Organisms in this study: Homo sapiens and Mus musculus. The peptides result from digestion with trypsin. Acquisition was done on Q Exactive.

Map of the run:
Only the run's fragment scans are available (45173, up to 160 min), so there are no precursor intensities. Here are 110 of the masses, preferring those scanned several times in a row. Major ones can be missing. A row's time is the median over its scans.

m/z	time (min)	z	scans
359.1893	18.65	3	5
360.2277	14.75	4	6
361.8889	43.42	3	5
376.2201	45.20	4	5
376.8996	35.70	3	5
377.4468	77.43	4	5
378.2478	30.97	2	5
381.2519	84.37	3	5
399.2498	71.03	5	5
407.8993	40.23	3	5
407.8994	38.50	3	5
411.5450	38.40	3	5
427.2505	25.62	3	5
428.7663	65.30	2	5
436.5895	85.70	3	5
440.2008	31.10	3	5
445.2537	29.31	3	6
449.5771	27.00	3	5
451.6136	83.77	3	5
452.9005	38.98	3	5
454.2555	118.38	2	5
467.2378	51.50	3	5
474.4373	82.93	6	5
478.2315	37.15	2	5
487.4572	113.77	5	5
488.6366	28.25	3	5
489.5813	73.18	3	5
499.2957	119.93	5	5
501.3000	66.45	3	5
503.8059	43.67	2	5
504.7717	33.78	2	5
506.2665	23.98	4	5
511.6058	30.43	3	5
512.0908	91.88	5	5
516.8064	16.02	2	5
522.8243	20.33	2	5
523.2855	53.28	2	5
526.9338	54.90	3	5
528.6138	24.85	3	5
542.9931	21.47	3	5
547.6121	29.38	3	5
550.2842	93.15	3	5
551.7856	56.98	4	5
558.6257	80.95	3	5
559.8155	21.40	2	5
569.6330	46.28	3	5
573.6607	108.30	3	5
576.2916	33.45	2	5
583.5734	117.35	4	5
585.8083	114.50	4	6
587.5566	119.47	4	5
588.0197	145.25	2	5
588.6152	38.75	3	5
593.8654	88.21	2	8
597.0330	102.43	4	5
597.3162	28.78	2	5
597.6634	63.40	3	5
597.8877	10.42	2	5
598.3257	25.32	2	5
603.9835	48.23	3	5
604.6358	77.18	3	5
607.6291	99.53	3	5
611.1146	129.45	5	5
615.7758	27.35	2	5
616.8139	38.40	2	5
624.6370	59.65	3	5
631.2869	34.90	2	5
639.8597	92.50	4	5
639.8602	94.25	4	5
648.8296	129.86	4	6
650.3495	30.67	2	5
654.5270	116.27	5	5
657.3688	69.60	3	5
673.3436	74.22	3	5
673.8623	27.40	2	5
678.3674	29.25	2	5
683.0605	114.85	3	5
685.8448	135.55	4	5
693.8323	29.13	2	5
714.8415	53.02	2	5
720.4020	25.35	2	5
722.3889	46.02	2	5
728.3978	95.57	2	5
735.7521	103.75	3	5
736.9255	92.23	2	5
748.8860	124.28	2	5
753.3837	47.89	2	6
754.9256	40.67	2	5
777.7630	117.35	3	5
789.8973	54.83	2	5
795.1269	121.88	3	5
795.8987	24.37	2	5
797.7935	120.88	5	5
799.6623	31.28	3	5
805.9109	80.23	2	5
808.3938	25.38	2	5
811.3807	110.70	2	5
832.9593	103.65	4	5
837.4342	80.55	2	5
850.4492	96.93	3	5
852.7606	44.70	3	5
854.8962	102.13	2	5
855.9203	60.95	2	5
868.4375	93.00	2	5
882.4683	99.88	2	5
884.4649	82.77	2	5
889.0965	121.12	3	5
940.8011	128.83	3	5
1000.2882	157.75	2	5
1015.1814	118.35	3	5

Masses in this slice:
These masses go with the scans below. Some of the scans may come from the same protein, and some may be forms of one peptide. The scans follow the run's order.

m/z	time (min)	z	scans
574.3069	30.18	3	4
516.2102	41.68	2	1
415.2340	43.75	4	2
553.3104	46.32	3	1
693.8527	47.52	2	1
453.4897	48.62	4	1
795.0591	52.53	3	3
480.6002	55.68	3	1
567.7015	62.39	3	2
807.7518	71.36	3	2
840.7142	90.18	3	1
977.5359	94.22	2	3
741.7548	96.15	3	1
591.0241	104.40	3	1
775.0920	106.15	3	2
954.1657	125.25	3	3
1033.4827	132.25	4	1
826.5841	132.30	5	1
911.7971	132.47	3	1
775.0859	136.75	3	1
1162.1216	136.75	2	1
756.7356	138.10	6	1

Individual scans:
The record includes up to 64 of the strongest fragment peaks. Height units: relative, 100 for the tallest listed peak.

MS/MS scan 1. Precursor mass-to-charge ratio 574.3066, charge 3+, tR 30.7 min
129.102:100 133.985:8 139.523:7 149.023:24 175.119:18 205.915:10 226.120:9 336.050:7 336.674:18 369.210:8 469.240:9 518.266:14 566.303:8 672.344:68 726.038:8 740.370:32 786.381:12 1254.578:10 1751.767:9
Top hit: KLPKNEPQNPGANSAR
Confidence: 90%
Next best: none
Source protein: Ras-related protein Rab-5A (RAB5A, P20339)
Peak assignments: y1 175.119; PQ internal 226.120; y7²⁺ 336.674; PKNE internal 469.240; y5 518.266; y7 672.344; y14²⁺ 740.370; y8 786.381; y12 1254.578

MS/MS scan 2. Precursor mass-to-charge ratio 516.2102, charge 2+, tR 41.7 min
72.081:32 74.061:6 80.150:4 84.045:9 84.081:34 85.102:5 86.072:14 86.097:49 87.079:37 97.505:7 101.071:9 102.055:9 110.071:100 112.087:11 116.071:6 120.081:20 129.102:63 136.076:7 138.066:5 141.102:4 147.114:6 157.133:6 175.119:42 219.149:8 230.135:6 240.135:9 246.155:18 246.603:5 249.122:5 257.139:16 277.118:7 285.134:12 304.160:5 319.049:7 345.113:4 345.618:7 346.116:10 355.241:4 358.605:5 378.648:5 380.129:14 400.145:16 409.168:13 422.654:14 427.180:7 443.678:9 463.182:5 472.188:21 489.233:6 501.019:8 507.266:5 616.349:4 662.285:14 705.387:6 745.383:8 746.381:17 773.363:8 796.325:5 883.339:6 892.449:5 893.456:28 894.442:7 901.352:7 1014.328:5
Top hit: none found

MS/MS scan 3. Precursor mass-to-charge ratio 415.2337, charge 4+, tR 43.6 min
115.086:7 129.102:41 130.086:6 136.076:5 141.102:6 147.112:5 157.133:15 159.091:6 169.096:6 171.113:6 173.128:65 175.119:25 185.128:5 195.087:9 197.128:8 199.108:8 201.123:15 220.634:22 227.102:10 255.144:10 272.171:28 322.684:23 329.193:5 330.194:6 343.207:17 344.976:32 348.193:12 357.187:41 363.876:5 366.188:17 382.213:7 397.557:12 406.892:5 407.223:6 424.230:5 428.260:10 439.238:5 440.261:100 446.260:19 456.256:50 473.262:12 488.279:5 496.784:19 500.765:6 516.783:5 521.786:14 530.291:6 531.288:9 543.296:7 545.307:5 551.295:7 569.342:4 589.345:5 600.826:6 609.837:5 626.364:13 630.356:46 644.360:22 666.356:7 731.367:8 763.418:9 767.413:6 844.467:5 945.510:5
Top hit: RAEVLGHKTPEPAPR
Confidence: 99%
Next best: none
Source protein: Septin-9 (SEPTIN9, Q9UHD8)
Peak assignments: PA-CO internal 141.102; PA internal 169.096; LG internal 171.113; y1 175.119; GH internal 195.087; TP internal 199.108; y4²⁺ 220.634; PE internal 227.102; b7³⁺ 255.144; y2 272.171; a3 329.193; y3 343.207; b3 357.187; b10³⁺ 363.876; b7²⁺ 382.213; b11³⁺ 406.892; b11³⁺ iso1 407.223; GHKT internal 424.230; a4 428.260; b12³⁺ 439.238; y4 440.261; b8²⁺ 446.260; b4 456.256; b9²⁺ 496.784; y9²⁺ 516.783; b10²⁺ 545.307; y5-H2O 551.295; b5 569.342; b11-H2O²⁺ 600.826; b11²⁺ 609.837; b6 626.364; y6 666.356; b7 763.418

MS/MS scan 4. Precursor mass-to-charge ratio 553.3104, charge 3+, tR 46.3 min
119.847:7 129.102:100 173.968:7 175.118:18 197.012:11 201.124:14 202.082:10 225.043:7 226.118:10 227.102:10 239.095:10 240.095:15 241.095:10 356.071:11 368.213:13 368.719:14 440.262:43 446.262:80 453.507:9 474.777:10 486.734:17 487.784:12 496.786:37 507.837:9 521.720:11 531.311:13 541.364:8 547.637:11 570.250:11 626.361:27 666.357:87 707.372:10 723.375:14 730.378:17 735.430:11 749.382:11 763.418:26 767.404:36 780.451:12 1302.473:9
The same neutral mass as scan 3, in a different charge state, but 3 min later. Shared peaks include scan 3's b6, b7, b8²⁺, b9²⁺, y1, y4 and y6.
Top hit: RAEVLGHKTPEPAPR
Confidence: 90%
Next best: none
Source protein: Septin-9 (SEPTIN9, Q9UHD8)
Peak assignments: y1 175.118; PE internal 227.102; y4 440.262; b8²⁺ 446.262; b9-H2O²⁺ 487.784; b9²⁺ 496.786; precursor-NH3³⁺ 547.637; b6 626.361; y6 666.357; y13-NH3²⁺ 707.372; a7 735.430; b7 763.418; y7 767.404

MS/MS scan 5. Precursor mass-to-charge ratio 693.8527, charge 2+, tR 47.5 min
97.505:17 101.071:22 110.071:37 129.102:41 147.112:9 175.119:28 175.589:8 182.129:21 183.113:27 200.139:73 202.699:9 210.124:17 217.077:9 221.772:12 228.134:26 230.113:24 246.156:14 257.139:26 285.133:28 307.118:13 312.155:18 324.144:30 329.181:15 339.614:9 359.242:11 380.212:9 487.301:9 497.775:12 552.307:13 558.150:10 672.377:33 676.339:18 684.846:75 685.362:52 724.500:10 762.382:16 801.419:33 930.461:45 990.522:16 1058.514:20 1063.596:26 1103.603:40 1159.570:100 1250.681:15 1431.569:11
Top hit: QVTQEEGQQLAR
Confidence: 99%
Next best: none
Source protein: Ras-related protein R-Ras2 (RRAS2, P62070)
Peak assignments: a1 101.071; y1 175.119; a2 200.139; b2-H2O 210.124; b2 228.134; TQ internal 230.113; y2 246.156; b3-NH3 312.155; b3 329.181; y3 359.242; y4 487.301; y6 672.377; precursor-H2O²⁺ 684.846; y7 801.419; y8 930.461; y9 1058.514; y10 1159.570

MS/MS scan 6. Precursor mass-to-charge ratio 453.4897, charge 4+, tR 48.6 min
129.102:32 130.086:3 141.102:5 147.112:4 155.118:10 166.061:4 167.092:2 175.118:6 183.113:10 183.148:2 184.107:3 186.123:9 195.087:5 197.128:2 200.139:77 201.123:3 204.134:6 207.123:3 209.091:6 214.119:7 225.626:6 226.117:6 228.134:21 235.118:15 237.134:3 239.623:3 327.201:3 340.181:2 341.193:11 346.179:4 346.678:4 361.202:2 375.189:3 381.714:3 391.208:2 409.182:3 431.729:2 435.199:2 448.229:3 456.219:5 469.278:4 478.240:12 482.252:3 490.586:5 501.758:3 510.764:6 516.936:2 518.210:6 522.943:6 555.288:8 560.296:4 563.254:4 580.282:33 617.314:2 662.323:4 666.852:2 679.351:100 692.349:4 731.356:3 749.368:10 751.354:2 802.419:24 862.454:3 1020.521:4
Top hit: unknown
A peptide near this m/z would explain some peaks: DKPHVNVGTIGHVDHGK [z=4] - y1 147.112; y2 204.134; y3 341.193; y4 456.219; b4 478.240; y5 555.288; y6 692.349; y7 749.368; y8 862.454; y10 1020.521

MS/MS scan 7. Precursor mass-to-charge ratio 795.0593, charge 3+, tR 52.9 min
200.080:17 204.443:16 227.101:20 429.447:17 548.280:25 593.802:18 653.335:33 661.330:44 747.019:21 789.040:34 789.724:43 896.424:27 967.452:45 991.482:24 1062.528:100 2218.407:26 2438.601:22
Top hit: LYDRDVASAAPEKAENPAGHGSK
Confidence: 90%
Next best: none
Source protein: Polymerase delta-interacting protein 2 (POLDIP2, Q9Y2S7)
Peak assignments: PE internal 227.101; b4 548.280; y7 653.335; y13²⁺ 661.330; y9 896.424; y10 967.452; b9 991.482; b10 1062.528

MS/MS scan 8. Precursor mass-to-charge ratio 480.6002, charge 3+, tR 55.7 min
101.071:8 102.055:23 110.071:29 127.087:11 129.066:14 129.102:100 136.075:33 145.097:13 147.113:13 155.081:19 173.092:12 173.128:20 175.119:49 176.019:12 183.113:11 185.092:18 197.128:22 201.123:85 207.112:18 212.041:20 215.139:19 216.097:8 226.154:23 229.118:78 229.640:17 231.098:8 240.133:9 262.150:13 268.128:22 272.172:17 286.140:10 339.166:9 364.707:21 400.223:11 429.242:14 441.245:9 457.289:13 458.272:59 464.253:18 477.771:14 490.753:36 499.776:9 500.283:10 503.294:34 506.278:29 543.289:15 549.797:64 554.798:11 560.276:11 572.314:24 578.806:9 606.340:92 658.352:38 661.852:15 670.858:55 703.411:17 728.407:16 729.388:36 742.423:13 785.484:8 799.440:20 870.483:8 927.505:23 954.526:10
Top hit: VELSGPKAAEPVSR
Confidence: 99%
Next best: none
Source protein: Septin-9 (SEPTIN9, Q9UHD8)
Peak assignments: imm. E 102.055; GP-CO internal 127.087; GP internal 155.081; y1 175.119; PV internal 197.128; a2 201.123; PK internal 226.154; b2 229.118; y4²⁺ 229.640; y2 262.150; y4-NH3 441.245; y4 458.272; y9²⁺ 477.771; y10²⁺ 506.278; y11²⁺ 549.797; y12²⁺ 606.340; y6 658.352; y13-H2O²⁺ 661.852; y13²⁺ 670.858; y7 729.388; y9 954.526

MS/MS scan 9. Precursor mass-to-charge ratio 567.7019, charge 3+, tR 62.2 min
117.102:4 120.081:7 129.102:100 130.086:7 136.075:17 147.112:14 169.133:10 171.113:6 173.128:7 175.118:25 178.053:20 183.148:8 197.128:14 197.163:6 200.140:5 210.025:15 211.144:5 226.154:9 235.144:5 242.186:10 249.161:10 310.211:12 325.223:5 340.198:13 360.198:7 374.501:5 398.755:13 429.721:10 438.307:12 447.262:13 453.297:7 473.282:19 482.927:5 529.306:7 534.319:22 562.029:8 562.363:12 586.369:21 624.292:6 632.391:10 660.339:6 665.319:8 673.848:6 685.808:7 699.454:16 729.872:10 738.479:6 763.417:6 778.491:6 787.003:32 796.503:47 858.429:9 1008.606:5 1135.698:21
Top hit: KPVLKPNKPLILANR
Confidence: 99%
Next best: none
Source protein: Small ribosomal subunit protein mS37 (CHCHD1, Q96BP2)
Peak assignments: y1 175.118; b4-NH3²⁺ 211.144; b2 226.154; PVL internal 310.211; b3 325.223; KPN internal 340.198; y3 360.198; y7²⁺ 398.755; b4 438.307; b8²⁺ 453.297; y4 473.282; precursor-NH3³⁺ 562.029; precursor-NH3³⁺ iso1 562.363; y5 586.369; y11²⁺ 632.391; y6 699.454; y13²⁺ 738.479; y14-NH3²⁺ 778.491; y14²⁺ 787.003; y7 796.503; y10 1135.698

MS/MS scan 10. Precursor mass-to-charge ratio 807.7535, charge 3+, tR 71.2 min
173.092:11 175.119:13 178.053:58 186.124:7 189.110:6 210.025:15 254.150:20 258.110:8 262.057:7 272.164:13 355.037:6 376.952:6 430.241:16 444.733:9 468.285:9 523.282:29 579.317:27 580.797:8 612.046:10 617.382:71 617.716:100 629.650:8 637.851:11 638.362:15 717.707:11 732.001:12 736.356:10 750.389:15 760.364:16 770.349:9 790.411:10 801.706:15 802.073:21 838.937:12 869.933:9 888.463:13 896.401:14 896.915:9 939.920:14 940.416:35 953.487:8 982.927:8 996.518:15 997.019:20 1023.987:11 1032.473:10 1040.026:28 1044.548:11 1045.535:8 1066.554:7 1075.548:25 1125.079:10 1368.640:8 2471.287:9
Top hit: ATVASSTQKFQDLGVKNSEPSAR
Confidence: 90%
Next best: none
Source protein: Septin-9 (SEPTIN9, Q9UHD8)
Peak assignments: b2 173.092; y1 175.119; b3-H2O 254.150; b3 272.164; y4 430.241; y8²⁺ 444.733; y11²⁺ 579.317; y21³⁺ 750.389; y7 760.364; precursor-NH3³⁺ 802.073; y8 888.463; b19²⁺ 996.518; b19²⁺ iso1 997.019; y19²⁺ 1040.026; y10 1044.548; y20-H2O²⁺ 1066.554; y20²⁺ 1075.548; y21²⁺ 1125.079

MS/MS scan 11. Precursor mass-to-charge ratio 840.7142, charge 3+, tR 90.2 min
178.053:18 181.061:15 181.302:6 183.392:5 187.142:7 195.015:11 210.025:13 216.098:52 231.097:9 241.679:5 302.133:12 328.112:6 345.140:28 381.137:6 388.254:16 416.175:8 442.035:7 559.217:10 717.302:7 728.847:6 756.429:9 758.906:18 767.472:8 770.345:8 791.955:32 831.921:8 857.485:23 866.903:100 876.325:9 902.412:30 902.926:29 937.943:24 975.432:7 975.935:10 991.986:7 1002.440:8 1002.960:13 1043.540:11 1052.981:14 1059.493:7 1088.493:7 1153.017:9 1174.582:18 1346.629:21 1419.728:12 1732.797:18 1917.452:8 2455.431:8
Top hit: SQEATEAAPSCVGDMADTPRDAGLK
Confidence: 99%
Next best: none
Source protein: Septin-9 (SEPTIN9, Q9UHD8)
Peak assignments: b2 216.098; TE internal 231.097; EAT internal 302.133; b3-NH3 328.112; b3 345.140; y4 388.254; b4 416.175; PSCVGD internal 559.217; b7 717.302; y7 756.429; b8-H2O 770.345; y8 857.485; y17²⁺ 866.903; y18²⁺ 902.412; y19²⁺ 937.943; y10 1043.540; y21²⁺ 1052.981; y22²⁺ 1088.493; y23²⁺ 1153.017; y11 1174.582; y13 1346.629; y17 1732.797

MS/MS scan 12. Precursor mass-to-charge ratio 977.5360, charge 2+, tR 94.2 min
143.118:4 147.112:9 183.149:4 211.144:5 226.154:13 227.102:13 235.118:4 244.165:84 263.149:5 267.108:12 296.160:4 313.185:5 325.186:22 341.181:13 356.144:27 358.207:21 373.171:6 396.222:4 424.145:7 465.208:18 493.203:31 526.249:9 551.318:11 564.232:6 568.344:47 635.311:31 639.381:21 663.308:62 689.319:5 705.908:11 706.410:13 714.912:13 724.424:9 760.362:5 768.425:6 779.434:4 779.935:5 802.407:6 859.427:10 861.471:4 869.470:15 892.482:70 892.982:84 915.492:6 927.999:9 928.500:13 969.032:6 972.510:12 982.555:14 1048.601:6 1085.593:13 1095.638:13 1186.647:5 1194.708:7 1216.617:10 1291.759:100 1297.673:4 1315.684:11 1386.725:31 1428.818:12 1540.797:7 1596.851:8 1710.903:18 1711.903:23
Top hit: VAPEEHPVLLTEAPLNPK
Confidence: 99%
Next best: none
Source protein: Actin, cytoplasmic 2 (ACTG1, P63261) (or a close relative)
Peak assignments: a2 143.118; y1 147.112; PL-CO internal 183.149; PL internal 211.144; y2-H2O 226.154; PE internal 227.102; HP internal 235.118; y2 244.165; EH internal 267.108; PLN internal 325.186; y3-NH3 341.181; PEE internal 356.144; y3 358.207; APLN internal 396.222; PEEH internal 493.203; b5 526.249; y5-NH3 551.318; y5 568.344; a6 635.311; y6 639.381; b6 663.308; PEEHPV internal 689.319; y13-H2O²⁺ 705.908; y13-H2O²⁺ iso1 706.410; y13²⁺ 714.912; b7 760.362; y7 768.425; y14²⁺ 779.434; y14²⁺ iso1 779.935; b8 859.427; y8 869.470; y16²⁺ 892.482; y16²⁺ iso1 892.982; y17²⁺ 927.999; y17²⁺ iso1 928.500; b9 972.510; y9 982.555; b10 1085.593; y10 1095.638; b11 1186.647; y11 1194.708; y12 1291.759; b12-H2O 1297.673; b12 1315.684; b13 1386.725; y13 1428.818; b15 1596.851; b16 1710.903; b16 iso1 1711.903

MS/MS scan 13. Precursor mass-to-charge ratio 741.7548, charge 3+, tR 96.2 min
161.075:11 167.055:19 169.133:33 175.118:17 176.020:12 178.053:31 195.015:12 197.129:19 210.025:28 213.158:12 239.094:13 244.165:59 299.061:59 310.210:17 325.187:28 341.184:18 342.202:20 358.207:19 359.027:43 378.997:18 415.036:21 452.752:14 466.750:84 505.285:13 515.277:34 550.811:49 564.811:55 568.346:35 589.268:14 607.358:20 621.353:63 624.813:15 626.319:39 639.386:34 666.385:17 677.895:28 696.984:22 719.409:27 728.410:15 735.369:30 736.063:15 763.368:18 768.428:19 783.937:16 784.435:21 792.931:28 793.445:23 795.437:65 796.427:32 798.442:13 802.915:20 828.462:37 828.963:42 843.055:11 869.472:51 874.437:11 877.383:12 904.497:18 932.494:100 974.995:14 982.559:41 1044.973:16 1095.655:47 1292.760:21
Against scan 12, the neutral mass is about 269.19 Da heavier. Shared peaks include scan 12's y2, y3, y5, y6, y7, y8 and y9. Shifted by that mass: that scan's b5 to 795.437 (b7 here), b6 to 932.494 (b8 here).
Top hit: LRVAPEEHPVLLTEAPLNPK
Confidence: 99%
Next best: none
Source protein: Actin, cytoplasmic 2 (ACTG1, P63261) (or a close relative)
Peak assignments: PV-CO internal 169.133; PV internal 197.129; VL internal 213.158; y2 244.165; PVL internal 310.210; b6-NH3²⁺ 325.187; y3-NH3 341.184; y3 358.207; b8²⁺ 466.750; b9²⁺ 515.277; b10²⁺ 564.811; y5 568.346; b11²⁺ 621.353; y6 639.386; b12²⁺ 677.895; b13-H2O²⁺ 719.409; y7 768.428; b14-H2O²⁺ 783.937; b14-NH3²⁺ 784.435; b7 795.437; b15²⁺ 828.462; b15²⁺ iso1 828.963; y8 869.472; a8 904.497; b8 932.494; y9 982.559

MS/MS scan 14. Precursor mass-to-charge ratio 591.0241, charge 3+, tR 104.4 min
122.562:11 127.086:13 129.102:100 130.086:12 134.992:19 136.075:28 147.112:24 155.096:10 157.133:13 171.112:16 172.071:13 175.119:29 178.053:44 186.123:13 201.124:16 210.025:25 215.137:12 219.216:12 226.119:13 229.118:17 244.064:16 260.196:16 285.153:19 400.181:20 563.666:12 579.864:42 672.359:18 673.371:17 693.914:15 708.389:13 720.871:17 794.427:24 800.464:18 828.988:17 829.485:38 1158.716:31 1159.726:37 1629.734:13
Top hit: IGNVEVPKDAFIKVLK as its M+1 isotope
Confidence: 90%
Next best: none
Source protein: Translation factor GUF1, mitochondrial (GUF1, Q8N442)
Peak assignments: y1-H2O 129.102; y1-NH3 130.086; y1 147.112; b2 171.112; y2 260.196; b3 285.153; GNVE internal 400.181; y10²⁺ 579.864; y12²⁺ 693.914; y14²⁺ 800.464; y15²⁺ 828.988; y15²⁺ iso1 829.485; y10 1158.716; y10 iso1 1159.726

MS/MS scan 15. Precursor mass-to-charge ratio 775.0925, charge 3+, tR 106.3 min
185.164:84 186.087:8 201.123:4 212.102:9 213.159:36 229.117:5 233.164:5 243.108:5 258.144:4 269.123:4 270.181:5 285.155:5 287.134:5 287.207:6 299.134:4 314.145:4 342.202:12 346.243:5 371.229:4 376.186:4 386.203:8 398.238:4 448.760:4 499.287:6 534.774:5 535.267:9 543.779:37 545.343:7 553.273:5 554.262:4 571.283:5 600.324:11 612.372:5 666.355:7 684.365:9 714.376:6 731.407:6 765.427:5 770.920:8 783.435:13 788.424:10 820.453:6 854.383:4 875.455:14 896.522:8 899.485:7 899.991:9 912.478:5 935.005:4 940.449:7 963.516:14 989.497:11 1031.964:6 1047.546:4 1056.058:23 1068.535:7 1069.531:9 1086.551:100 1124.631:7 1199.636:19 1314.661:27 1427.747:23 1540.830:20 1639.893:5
Top hit: LVGQGASAVLLDLPNSGGEAQAKK
Confidence: 99%
Next best: none
Source protein: 3-hydroxyacyl-CoA dehydrogenase type-2 (HSD17B10, Q99714)
Peak assignments: a2 185.164; GQ internal 186.087; LD-CO internal 201.123; PN internal 212.102; b2 213.159; LD internal 229.117; GQG internal 243.108; SAV internal 258.144; b3 270.181; VGQ internal 285.155; GASA internal 287.134; PNS internal 299.134; GQGA internal 314.145; LLD internal 342.202; y3 346.243; SAVL internal 371.229; y8-NH3²⁺ 386.203; b4 398.238; y11-H2O²⁺ 534.774; y11-NH3²⁺ 535.267; y11²⁺ 543.779; y5 545.343; y12²⁺ 600.324; b8-H2O 666.355; b8 684.365; y14²⁺ 714.376; y7 731.407; b9-H2O 765.427; y15²⁺ 770.920; b9 783.435; y8 788.424; y16²⁺ 820.453; y9 875.455; b10 896.522; y18²⁺ 899.485; y18²⁺ iso1 899.991; y19²⁺ 935.005; y20²⁺ 963.516; y10 989.497; y22-NH3²⁺ 1047.546; y22²⁺ 1056.058; y11-H2O 1068.535; y11-NH3 1069.531; y11 1086.551; b12 1124.631; y12 1199.636; y13 1314.661; y14 1427.747; y15 1540.830; y16 1639.893

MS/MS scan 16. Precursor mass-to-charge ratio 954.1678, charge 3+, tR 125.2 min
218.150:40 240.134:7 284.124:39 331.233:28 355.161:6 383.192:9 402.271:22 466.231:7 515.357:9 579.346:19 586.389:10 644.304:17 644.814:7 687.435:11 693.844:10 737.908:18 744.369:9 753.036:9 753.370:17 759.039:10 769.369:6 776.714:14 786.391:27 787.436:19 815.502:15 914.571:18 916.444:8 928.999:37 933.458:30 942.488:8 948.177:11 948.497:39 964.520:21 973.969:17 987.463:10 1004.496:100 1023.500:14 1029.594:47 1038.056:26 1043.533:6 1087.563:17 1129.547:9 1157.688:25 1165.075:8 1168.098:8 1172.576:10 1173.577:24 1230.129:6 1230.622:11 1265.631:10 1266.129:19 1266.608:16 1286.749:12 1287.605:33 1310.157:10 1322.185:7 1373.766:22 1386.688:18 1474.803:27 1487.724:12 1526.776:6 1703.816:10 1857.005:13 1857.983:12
Top hit: KLGNNC[+57.0215]VFAPADVTSEKDVQTALALAK
Confidence: 99%
Next best: none
Source protein: 3-hydroxyacyl-CoA dehydrogenase type-2 (HSD17B10, Q99714)
Peak assignments: y2 218.150; APA internal 240.134; PAD internal 284.124; y3 331.233; APAD internal 355.161; PADV internal 383.192; y4 402.271; y5 515.357; y11²⁺ 579.346; y6 586.389; b12²⁺ 644.304; y7 687.435; b13²⁺ 693.844; y14²⁺ 737.908; b14²⁺ 744.369; b7-NH3 769.369; b7 786.391; y15²⁺ 787.436; y8 815.502; y9 914.571; b17²⁺ 916.444; y18²⁺ 928.999; b8 933.458; precursor-H2O³⁺ 948.177; precursor-NH3³⁺ 948.497; y19²⁺ 964.520; b18²⁺ 973.969; b9-NH3 987.463; b9 1004.496; b19²⁺ 1023.500; y10 1029.594; y20²⁺ 1038.056; b21-NH3²⁺ 1129.547; y11 1157.688; b22-NH3²⁺ 1165.075; b11 1172.576; b22²⁺ 1173.577; b23²⁺ 1230.129; b23²⁺ iso1 1230.622; b24²⁺ 1265.631; b24²⁺ iso1 1266.129; y12 1286.749; b12 1287.605; y25²⁺ 1310.157; b25²⁺ 1322.185; y13 1373.766; b13 1386.688; y14 1474.803; b14 1487.724; b16 1703.816; y18 1857.005

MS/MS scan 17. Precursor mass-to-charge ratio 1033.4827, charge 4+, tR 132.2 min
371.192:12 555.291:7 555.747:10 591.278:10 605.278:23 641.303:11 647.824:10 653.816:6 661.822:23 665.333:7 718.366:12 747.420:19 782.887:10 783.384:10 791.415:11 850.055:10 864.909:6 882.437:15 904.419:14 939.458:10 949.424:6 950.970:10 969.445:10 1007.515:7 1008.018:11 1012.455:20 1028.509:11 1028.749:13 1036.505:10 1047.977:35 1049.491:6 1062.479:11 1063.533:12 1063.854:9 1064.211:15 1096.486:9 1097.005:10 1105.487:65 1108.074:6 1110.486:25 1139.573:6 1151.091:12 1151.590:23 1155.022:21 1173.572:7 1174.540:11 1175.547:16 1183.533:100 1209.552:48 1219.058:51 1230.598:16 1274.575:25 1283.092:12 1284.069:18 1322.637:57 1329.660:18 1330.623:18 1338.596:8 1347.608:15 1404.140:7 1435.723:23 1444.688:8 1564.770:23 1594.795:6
Top hit: FLNEHPGGEEVLLEQAGVDASESFEDVGHSSDAREMLK as its M+2 isotope
Confidence: 99%
Next best: none
Source protein: Cytochrome b5 type B (CYB5B, O43169)
Peak assignments: LEQ internal 371.192; b10²⁺ 555.747; b11²⁺ 605.278; b5 641.303; b12²⁺ 661.822; y12²⁺ 665.333; b13²⁺ 718.366; y6 747.420; b14²⁺ 782.887; b14²⁺ iso1 783.384; b16²⁺ 882.437; y16²⁺ 904.419; y18²⁺ 1012.455; y9 1036.505; y19²⁺ 1047.977; y20-H2O²⁺ 1096.486; y20²⁺ 1105.487; b10 1110.486; y21²⁺ 1155.022; y10 1173.572; y22-H2O²⁺ 1174.540; y22²⁺ 1183.533; b11 1209.552; y23²⁺ 1219.058; y11 1230.598; y24-NH3²⁺ 1274.575; y24²⁺ 1283.092; b12 1322.637; y12 1329.660; y25-H2O²⁺ 1338.596; y25²⁺ 1347.608; y26²⁺ 1404.140; b13 1435.723; y13 1444.688; b14 1564.770

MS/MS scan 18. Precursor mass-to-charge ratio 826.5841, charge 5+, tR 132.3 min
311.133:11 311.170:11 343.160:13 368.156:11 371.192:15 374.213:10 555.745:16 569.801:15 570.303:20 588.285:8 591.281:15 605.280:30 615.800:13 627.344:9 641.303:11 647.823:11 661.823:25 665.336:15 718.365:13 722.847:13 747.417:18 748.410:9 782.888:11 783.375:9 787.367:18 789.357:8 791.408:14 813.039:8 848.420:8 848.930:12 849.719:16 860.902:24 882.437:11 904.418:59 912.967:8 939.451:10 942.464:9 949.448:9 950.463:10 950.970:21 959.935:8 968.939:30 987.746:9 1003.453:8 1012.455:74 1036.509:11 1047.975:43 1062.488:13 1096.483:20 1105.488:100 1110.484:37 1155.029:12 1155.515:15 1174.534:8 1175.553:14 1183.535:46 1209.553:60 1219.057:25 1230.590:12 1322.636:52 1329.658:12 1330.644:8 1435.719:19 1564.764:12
Top hit: FLNEHPGGEEVLLEQAGVDASESFEDVGHSSDAREMLK
Confidence: 99%
Next best: none
Source protein: Cytochrome b5 type B (CYB5B, O43169)
Peak assignments: AGVD internal 343.160; LEQ internal 371.192; y6²⁺ 374.213; b10²⁺ 555.745; b11²⁺ 605.280; y11²⁺ 615.800; b5 641.303; b12²⁺ 661.823; y12²⁺ 665.336; b13²⁺ 718.365; y13²⁺ 722.847; y6 747.417; b14²⁺ 782.888; y14²⁺ 787.367; y22³⁺ 789.357; y23³⁺ 813.039; y15²⁺ 860.902; b16²⁺ 882.437; y16²⁺ 904.418; y17-H2O²⁺ 959.935; y17²⁺ 968.939; y18-H2O²⁺ 1003.453; y18²⁺ 1012.455; y9 1036.509; y19²⁺ 1047.975; y20-H2O²⁺ 1096.483; y20²⁺ 1105.488; b10 1110.484; y21²⁺ 1155.029; y22-H2O²⁺ 1174.534; y22²⁺ 1183.535; b11 1209.553; y23²⁺ 1219.057; y11 1230.590; b12 1322.636; y12 1329.658; b13 1435.719; b14 1564.764

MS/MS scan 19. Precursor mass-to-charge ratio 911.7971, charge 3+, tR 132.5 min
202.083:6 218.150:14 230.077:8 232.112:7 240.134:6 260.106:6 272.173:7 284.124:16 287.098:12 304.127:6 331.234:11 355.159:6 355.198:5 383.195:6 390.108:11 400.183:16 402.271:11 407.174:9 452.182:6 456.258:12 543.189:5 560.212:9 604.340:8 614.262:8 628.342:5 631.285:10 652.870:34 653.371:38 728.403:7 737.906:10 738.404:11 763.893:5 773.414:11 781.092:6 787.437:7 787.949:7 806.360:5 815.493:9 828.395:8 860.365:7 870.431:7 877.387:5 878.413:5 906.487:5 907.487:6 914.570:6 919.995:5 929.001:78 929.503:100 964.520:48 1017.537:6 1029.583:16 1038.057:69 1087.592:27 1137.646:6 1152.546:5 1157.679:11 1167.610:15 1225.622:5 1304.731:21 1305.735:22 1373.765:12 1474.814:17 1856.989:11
Relative to scan 16, this peptide measures about 127.11 Da lighter. Recurring here: scan 16's y13, y14, y14²⁺, y15²⁺, y18, y18²⁺, y19²⁺ and y20²⁺. Shifted by that mass: that scan's b8 to 806.360 (b7 here), b9 to 877.387 (b8 here).
Top hit: LGN[+0.9840]NC[+57.0215]VFAPADVTSEKDVQTALALAK
Confidence: 60%
Next best: LGNN[+0.9840]C[+57.0215]VFAPADVTSEKDVQTALALAK (35%)
Localization is not certain.
Source protein: 3-hydroxyacyl-CoA dehydrogenase type-2 (HSD17B10, Q99714)
Peak assignments (top candidate): N[+0.9840]N-CO internal 202.083; y2 218.150; N[+0.9840]N internal 230.077; C[+57.0215]V-CO internal 232.112; APA internal 240.134; C[+57.0215]V internal 260.106; PAD internal 284.124; GN[+0.9840]N internal 287.098; y3 331.234; APAD internal 355.159; PADV internal 383.195; N[+0.9840]NC[+57.0215] internal 390.108; b4 400.183; y4 402.271; C[+57.0215]VF internal 407.174; b5-NH3 543.189; b5 560.212; y14²⁺ 737.906; y14²⁺ iso1 738.404; y15²⁺ 787.437; b7 806.360; y8 815.493; b8-NH3 860.365; b8 877.387; y9 914.570; y18-H2O²⁺ 919.995; y18²⁺ 929.001; y18²⁺ iso1 929.503; y19²⁺ 964.520; y10 1029.583; y20²⁺ 1038.057; y21²⁺ 1087.592; y11 1157.679; y22²⁺ 1167.610; y13 1373.765; y14 1474.814; y18 1856.989

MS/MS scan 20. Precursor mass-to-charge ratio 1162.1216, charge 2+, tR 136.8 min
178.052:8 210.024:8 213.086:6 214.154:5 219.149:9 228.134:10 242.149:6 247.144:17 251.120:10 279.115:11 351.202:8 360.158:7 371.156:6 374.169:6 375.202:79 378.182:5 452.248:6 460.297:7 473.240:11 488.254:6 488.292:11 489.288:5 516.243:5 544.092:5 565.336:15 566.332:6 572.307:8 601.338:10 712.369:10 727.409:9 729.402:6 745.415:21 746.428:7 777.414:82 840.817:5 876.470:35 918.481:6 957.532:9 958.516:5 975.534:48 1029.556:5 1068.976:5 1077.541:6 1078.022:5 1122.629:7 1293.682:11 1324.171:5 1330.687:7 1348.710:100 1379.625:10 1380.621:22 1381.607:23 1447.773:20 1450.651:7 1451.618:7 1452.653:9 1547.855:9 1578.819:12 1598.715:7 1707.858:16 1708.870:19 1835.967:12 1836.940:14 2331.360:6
Top hit: FVQIKEMVPEFVVPDLTGFK
Confidence: 99%
Next best: none
Source protein: Large ribosomal subunit protein mL41 (MRPL41, Q8IXM3)
Peak assignments: PD internal 213.086; QI-CO internal 214.154; a2 219.149; VQ internal 228.134; QI internal 242.149; b2 247.144; y3 351.202; EMV internal 360.158; PEF internal 374.169; b3 375.202; y4 452.248; VPEF internal 473.240; KEMV internal 488.254; b4 488.292; y5 565.336; PEFVV internal 572.307; b6-H2O 727.409; b6 745.415; y7 777.414; b7 876.470; y16²⁺ 918.481; b8-H2O 957.532; b8-NH3 958.516; b8 975.534; y10 1122.629; b11-H2O 1330.687; b11 1348.710; b12 1447.773; y14 1578.819; y15 1707.858; y15 iso1 1708.870; y16 1835.967

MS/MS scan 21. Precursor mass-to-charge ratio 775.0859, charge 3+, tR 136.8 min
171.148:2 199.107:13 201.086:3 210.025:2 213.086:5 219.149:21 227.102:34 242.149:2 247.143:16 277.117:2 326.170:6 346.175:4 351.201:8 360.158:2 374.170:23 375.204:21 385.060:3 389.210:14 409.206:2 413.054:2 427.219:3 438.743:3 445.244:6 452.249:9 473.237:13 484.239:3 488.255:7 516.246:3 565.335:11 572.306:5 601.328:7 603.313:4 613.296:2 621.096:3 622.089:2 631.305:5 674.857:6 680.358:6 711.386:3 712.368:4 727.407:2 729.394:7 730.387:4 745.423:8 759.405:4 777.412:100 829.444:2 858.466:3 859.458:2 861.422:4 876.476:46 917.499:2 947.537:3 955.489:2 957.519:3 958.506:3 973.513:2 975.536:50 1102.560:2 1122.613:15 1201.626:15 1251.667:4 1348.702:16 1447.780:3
Same neutral mass as scan 20, at another charge and at about the same time. Shared peaks include that scan's b8, b11, b12, y3, y4, y5, y7 and y10.
Top hit: FVQIKEMVPEFVVPDLTGFK
Confidence: 99%
Next best: none
Source protein: Large ribosomal subunit protein mL41 (MRPL41, Q8IXM3)
Peak assignments: PE-CO internal 199.107; PD internal 213.086; a2 219.149; PE internal 227.102; QI internal 242.149; b2 247.143; EF internal 277.117; VPE internal 326.170; y3 351.201; EMV internal 360.158; PEF internal 374.170; b3 375.204; y7²⁺ 389.210; PDLT internal 427.219; b7²⁺ 438.743; y4 452.249; VPEF internal 473.237; PDLTG internal 484.239; KEMV internal 488.255; y5 565.335; PEFVV internal 572.306; b10²⁺ 601.328; PDLTGF internal 631.305; b11²⁺ 674.857; y6 680.358; b6-H2O 727.407; b6 745.423; y7-H2O 759.405; y7 777.412; b7-H2O 858.466; y8-NH3 859.458; b7 876.476; a8 947.537; b8-H2O 957.519; b8-NH3 958.506; b8 975.536; y10 1122.613; b10 1201.626; y11 1251.667; b11 1348.702; b12 1447.780

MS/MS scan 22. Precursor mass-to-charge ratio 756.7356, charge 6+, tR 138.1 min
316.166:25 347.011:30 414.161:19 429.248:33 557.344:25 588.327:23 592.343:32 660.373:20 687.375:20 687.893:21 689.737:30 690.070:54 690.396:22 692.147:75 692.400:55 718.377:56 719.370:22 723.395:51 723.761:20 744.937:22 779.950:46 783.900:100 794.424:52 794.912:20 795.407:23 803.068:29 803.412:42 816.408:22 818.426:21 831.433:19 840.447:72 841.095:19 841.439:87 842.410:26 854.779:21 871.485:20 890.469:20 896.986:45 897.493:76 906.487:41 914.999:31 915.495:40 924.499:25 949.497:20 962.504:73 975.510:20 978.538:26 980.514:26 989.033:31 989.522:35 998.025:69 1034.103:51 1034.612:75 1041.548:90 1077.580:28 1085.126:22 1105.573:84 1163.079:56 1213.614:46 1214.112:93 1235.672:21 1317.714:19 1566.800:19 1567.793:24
Top hit: none found

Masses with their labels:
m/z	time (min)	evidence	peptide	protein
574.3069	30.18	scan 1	KLPKNEPQNPGANSAR	RAB5A
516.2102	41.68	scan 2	not assigned	-
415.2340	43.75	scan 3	RAEVLGHKTPEPAPR	SEPTIN9
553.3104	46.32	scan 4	RAEVLGHKTPEPAPR	SEPTIN9
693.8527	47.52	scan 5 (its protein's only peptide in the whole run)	QVTQEEGQQLAR	RRAS2 (rests on one peptide)
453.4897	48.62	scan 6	not assigned	-
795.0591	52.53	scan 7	LYDRDVASAAPEKAENPAGHGSK	POLDIP2
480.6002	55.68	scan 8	VELSGPKAAEPVSR	SEPTIN9
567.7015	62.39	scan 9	KPVLKPNKPLILANR	CHCHD1
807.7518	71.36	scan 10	ATVASSTQKFQDLGVKNSEPSAR	SEPTIN9
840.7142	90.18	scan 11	SQEATEAAPSCVGDMADTPRDAGLK	SEPTIN9
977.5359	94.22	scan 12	VAPEEHPVLLTEAPLNPK	ACTG1 (or a close relative)
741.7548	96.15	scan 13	LRVAPEEHPVLLTEAPLNPK	ACTG1 (or a close relative)
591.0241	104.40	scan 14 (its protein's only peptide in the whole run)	IGNVEVPKDAFIKVLK as its M+1 isotope	GUF1 (rests on one peptide)
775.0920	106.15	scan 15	LVGQGASAVLLDLPNSGGEAQAKK	HSD17B10
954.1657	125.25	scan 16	KLGNNC[+57.0215]VFAPADVTSEKDVQTALALAK	HSD17B10
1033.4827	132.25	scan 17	FLNEHPGGEEVLLEQAGVDASESFEDVGHSSDAREMLK as its M+2 isotope	CYB5B
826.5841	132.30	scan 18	FLNEHPGGEEVLLEQAGVDASESFEDVGHSSDAREMLK	CYB5B
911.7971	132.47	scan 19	LGN[+0.9840]NC[+57.0215]VFAPADVTSEKDVQTALALAK (site uncertain)	HSD17B10
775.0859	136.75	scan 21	FVQIKEMVPEFVVPDLTGFK	MRPL41
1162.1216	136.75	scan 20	FVQIKEMVPEFVVPDLTGFK	MRPL41
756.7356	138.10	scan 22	not assigned	-

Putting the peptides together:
- Scans 3, 4, 8, 10 and 11: 4 peptides of Septin-9 (SEPTIN9, Q9UHD8). These scans cover residues 54-76, 93-106, 134-148 and 238-262 of its 586 residues.
- Scans 12 and 13: 2 peptides of Actin, cytoplasmic 2 (ACTG1, P63261). These scans cover residues 94-113 of its 375 residues. Each could also come from a close relative.
- Scans 15, 16 and 19: 3 peptides of 3-hydroxyacyl-CoA dehydrogenase type-2 (HSD17B10, Q99714). These scans cover residues 30-79 of its 261 residues.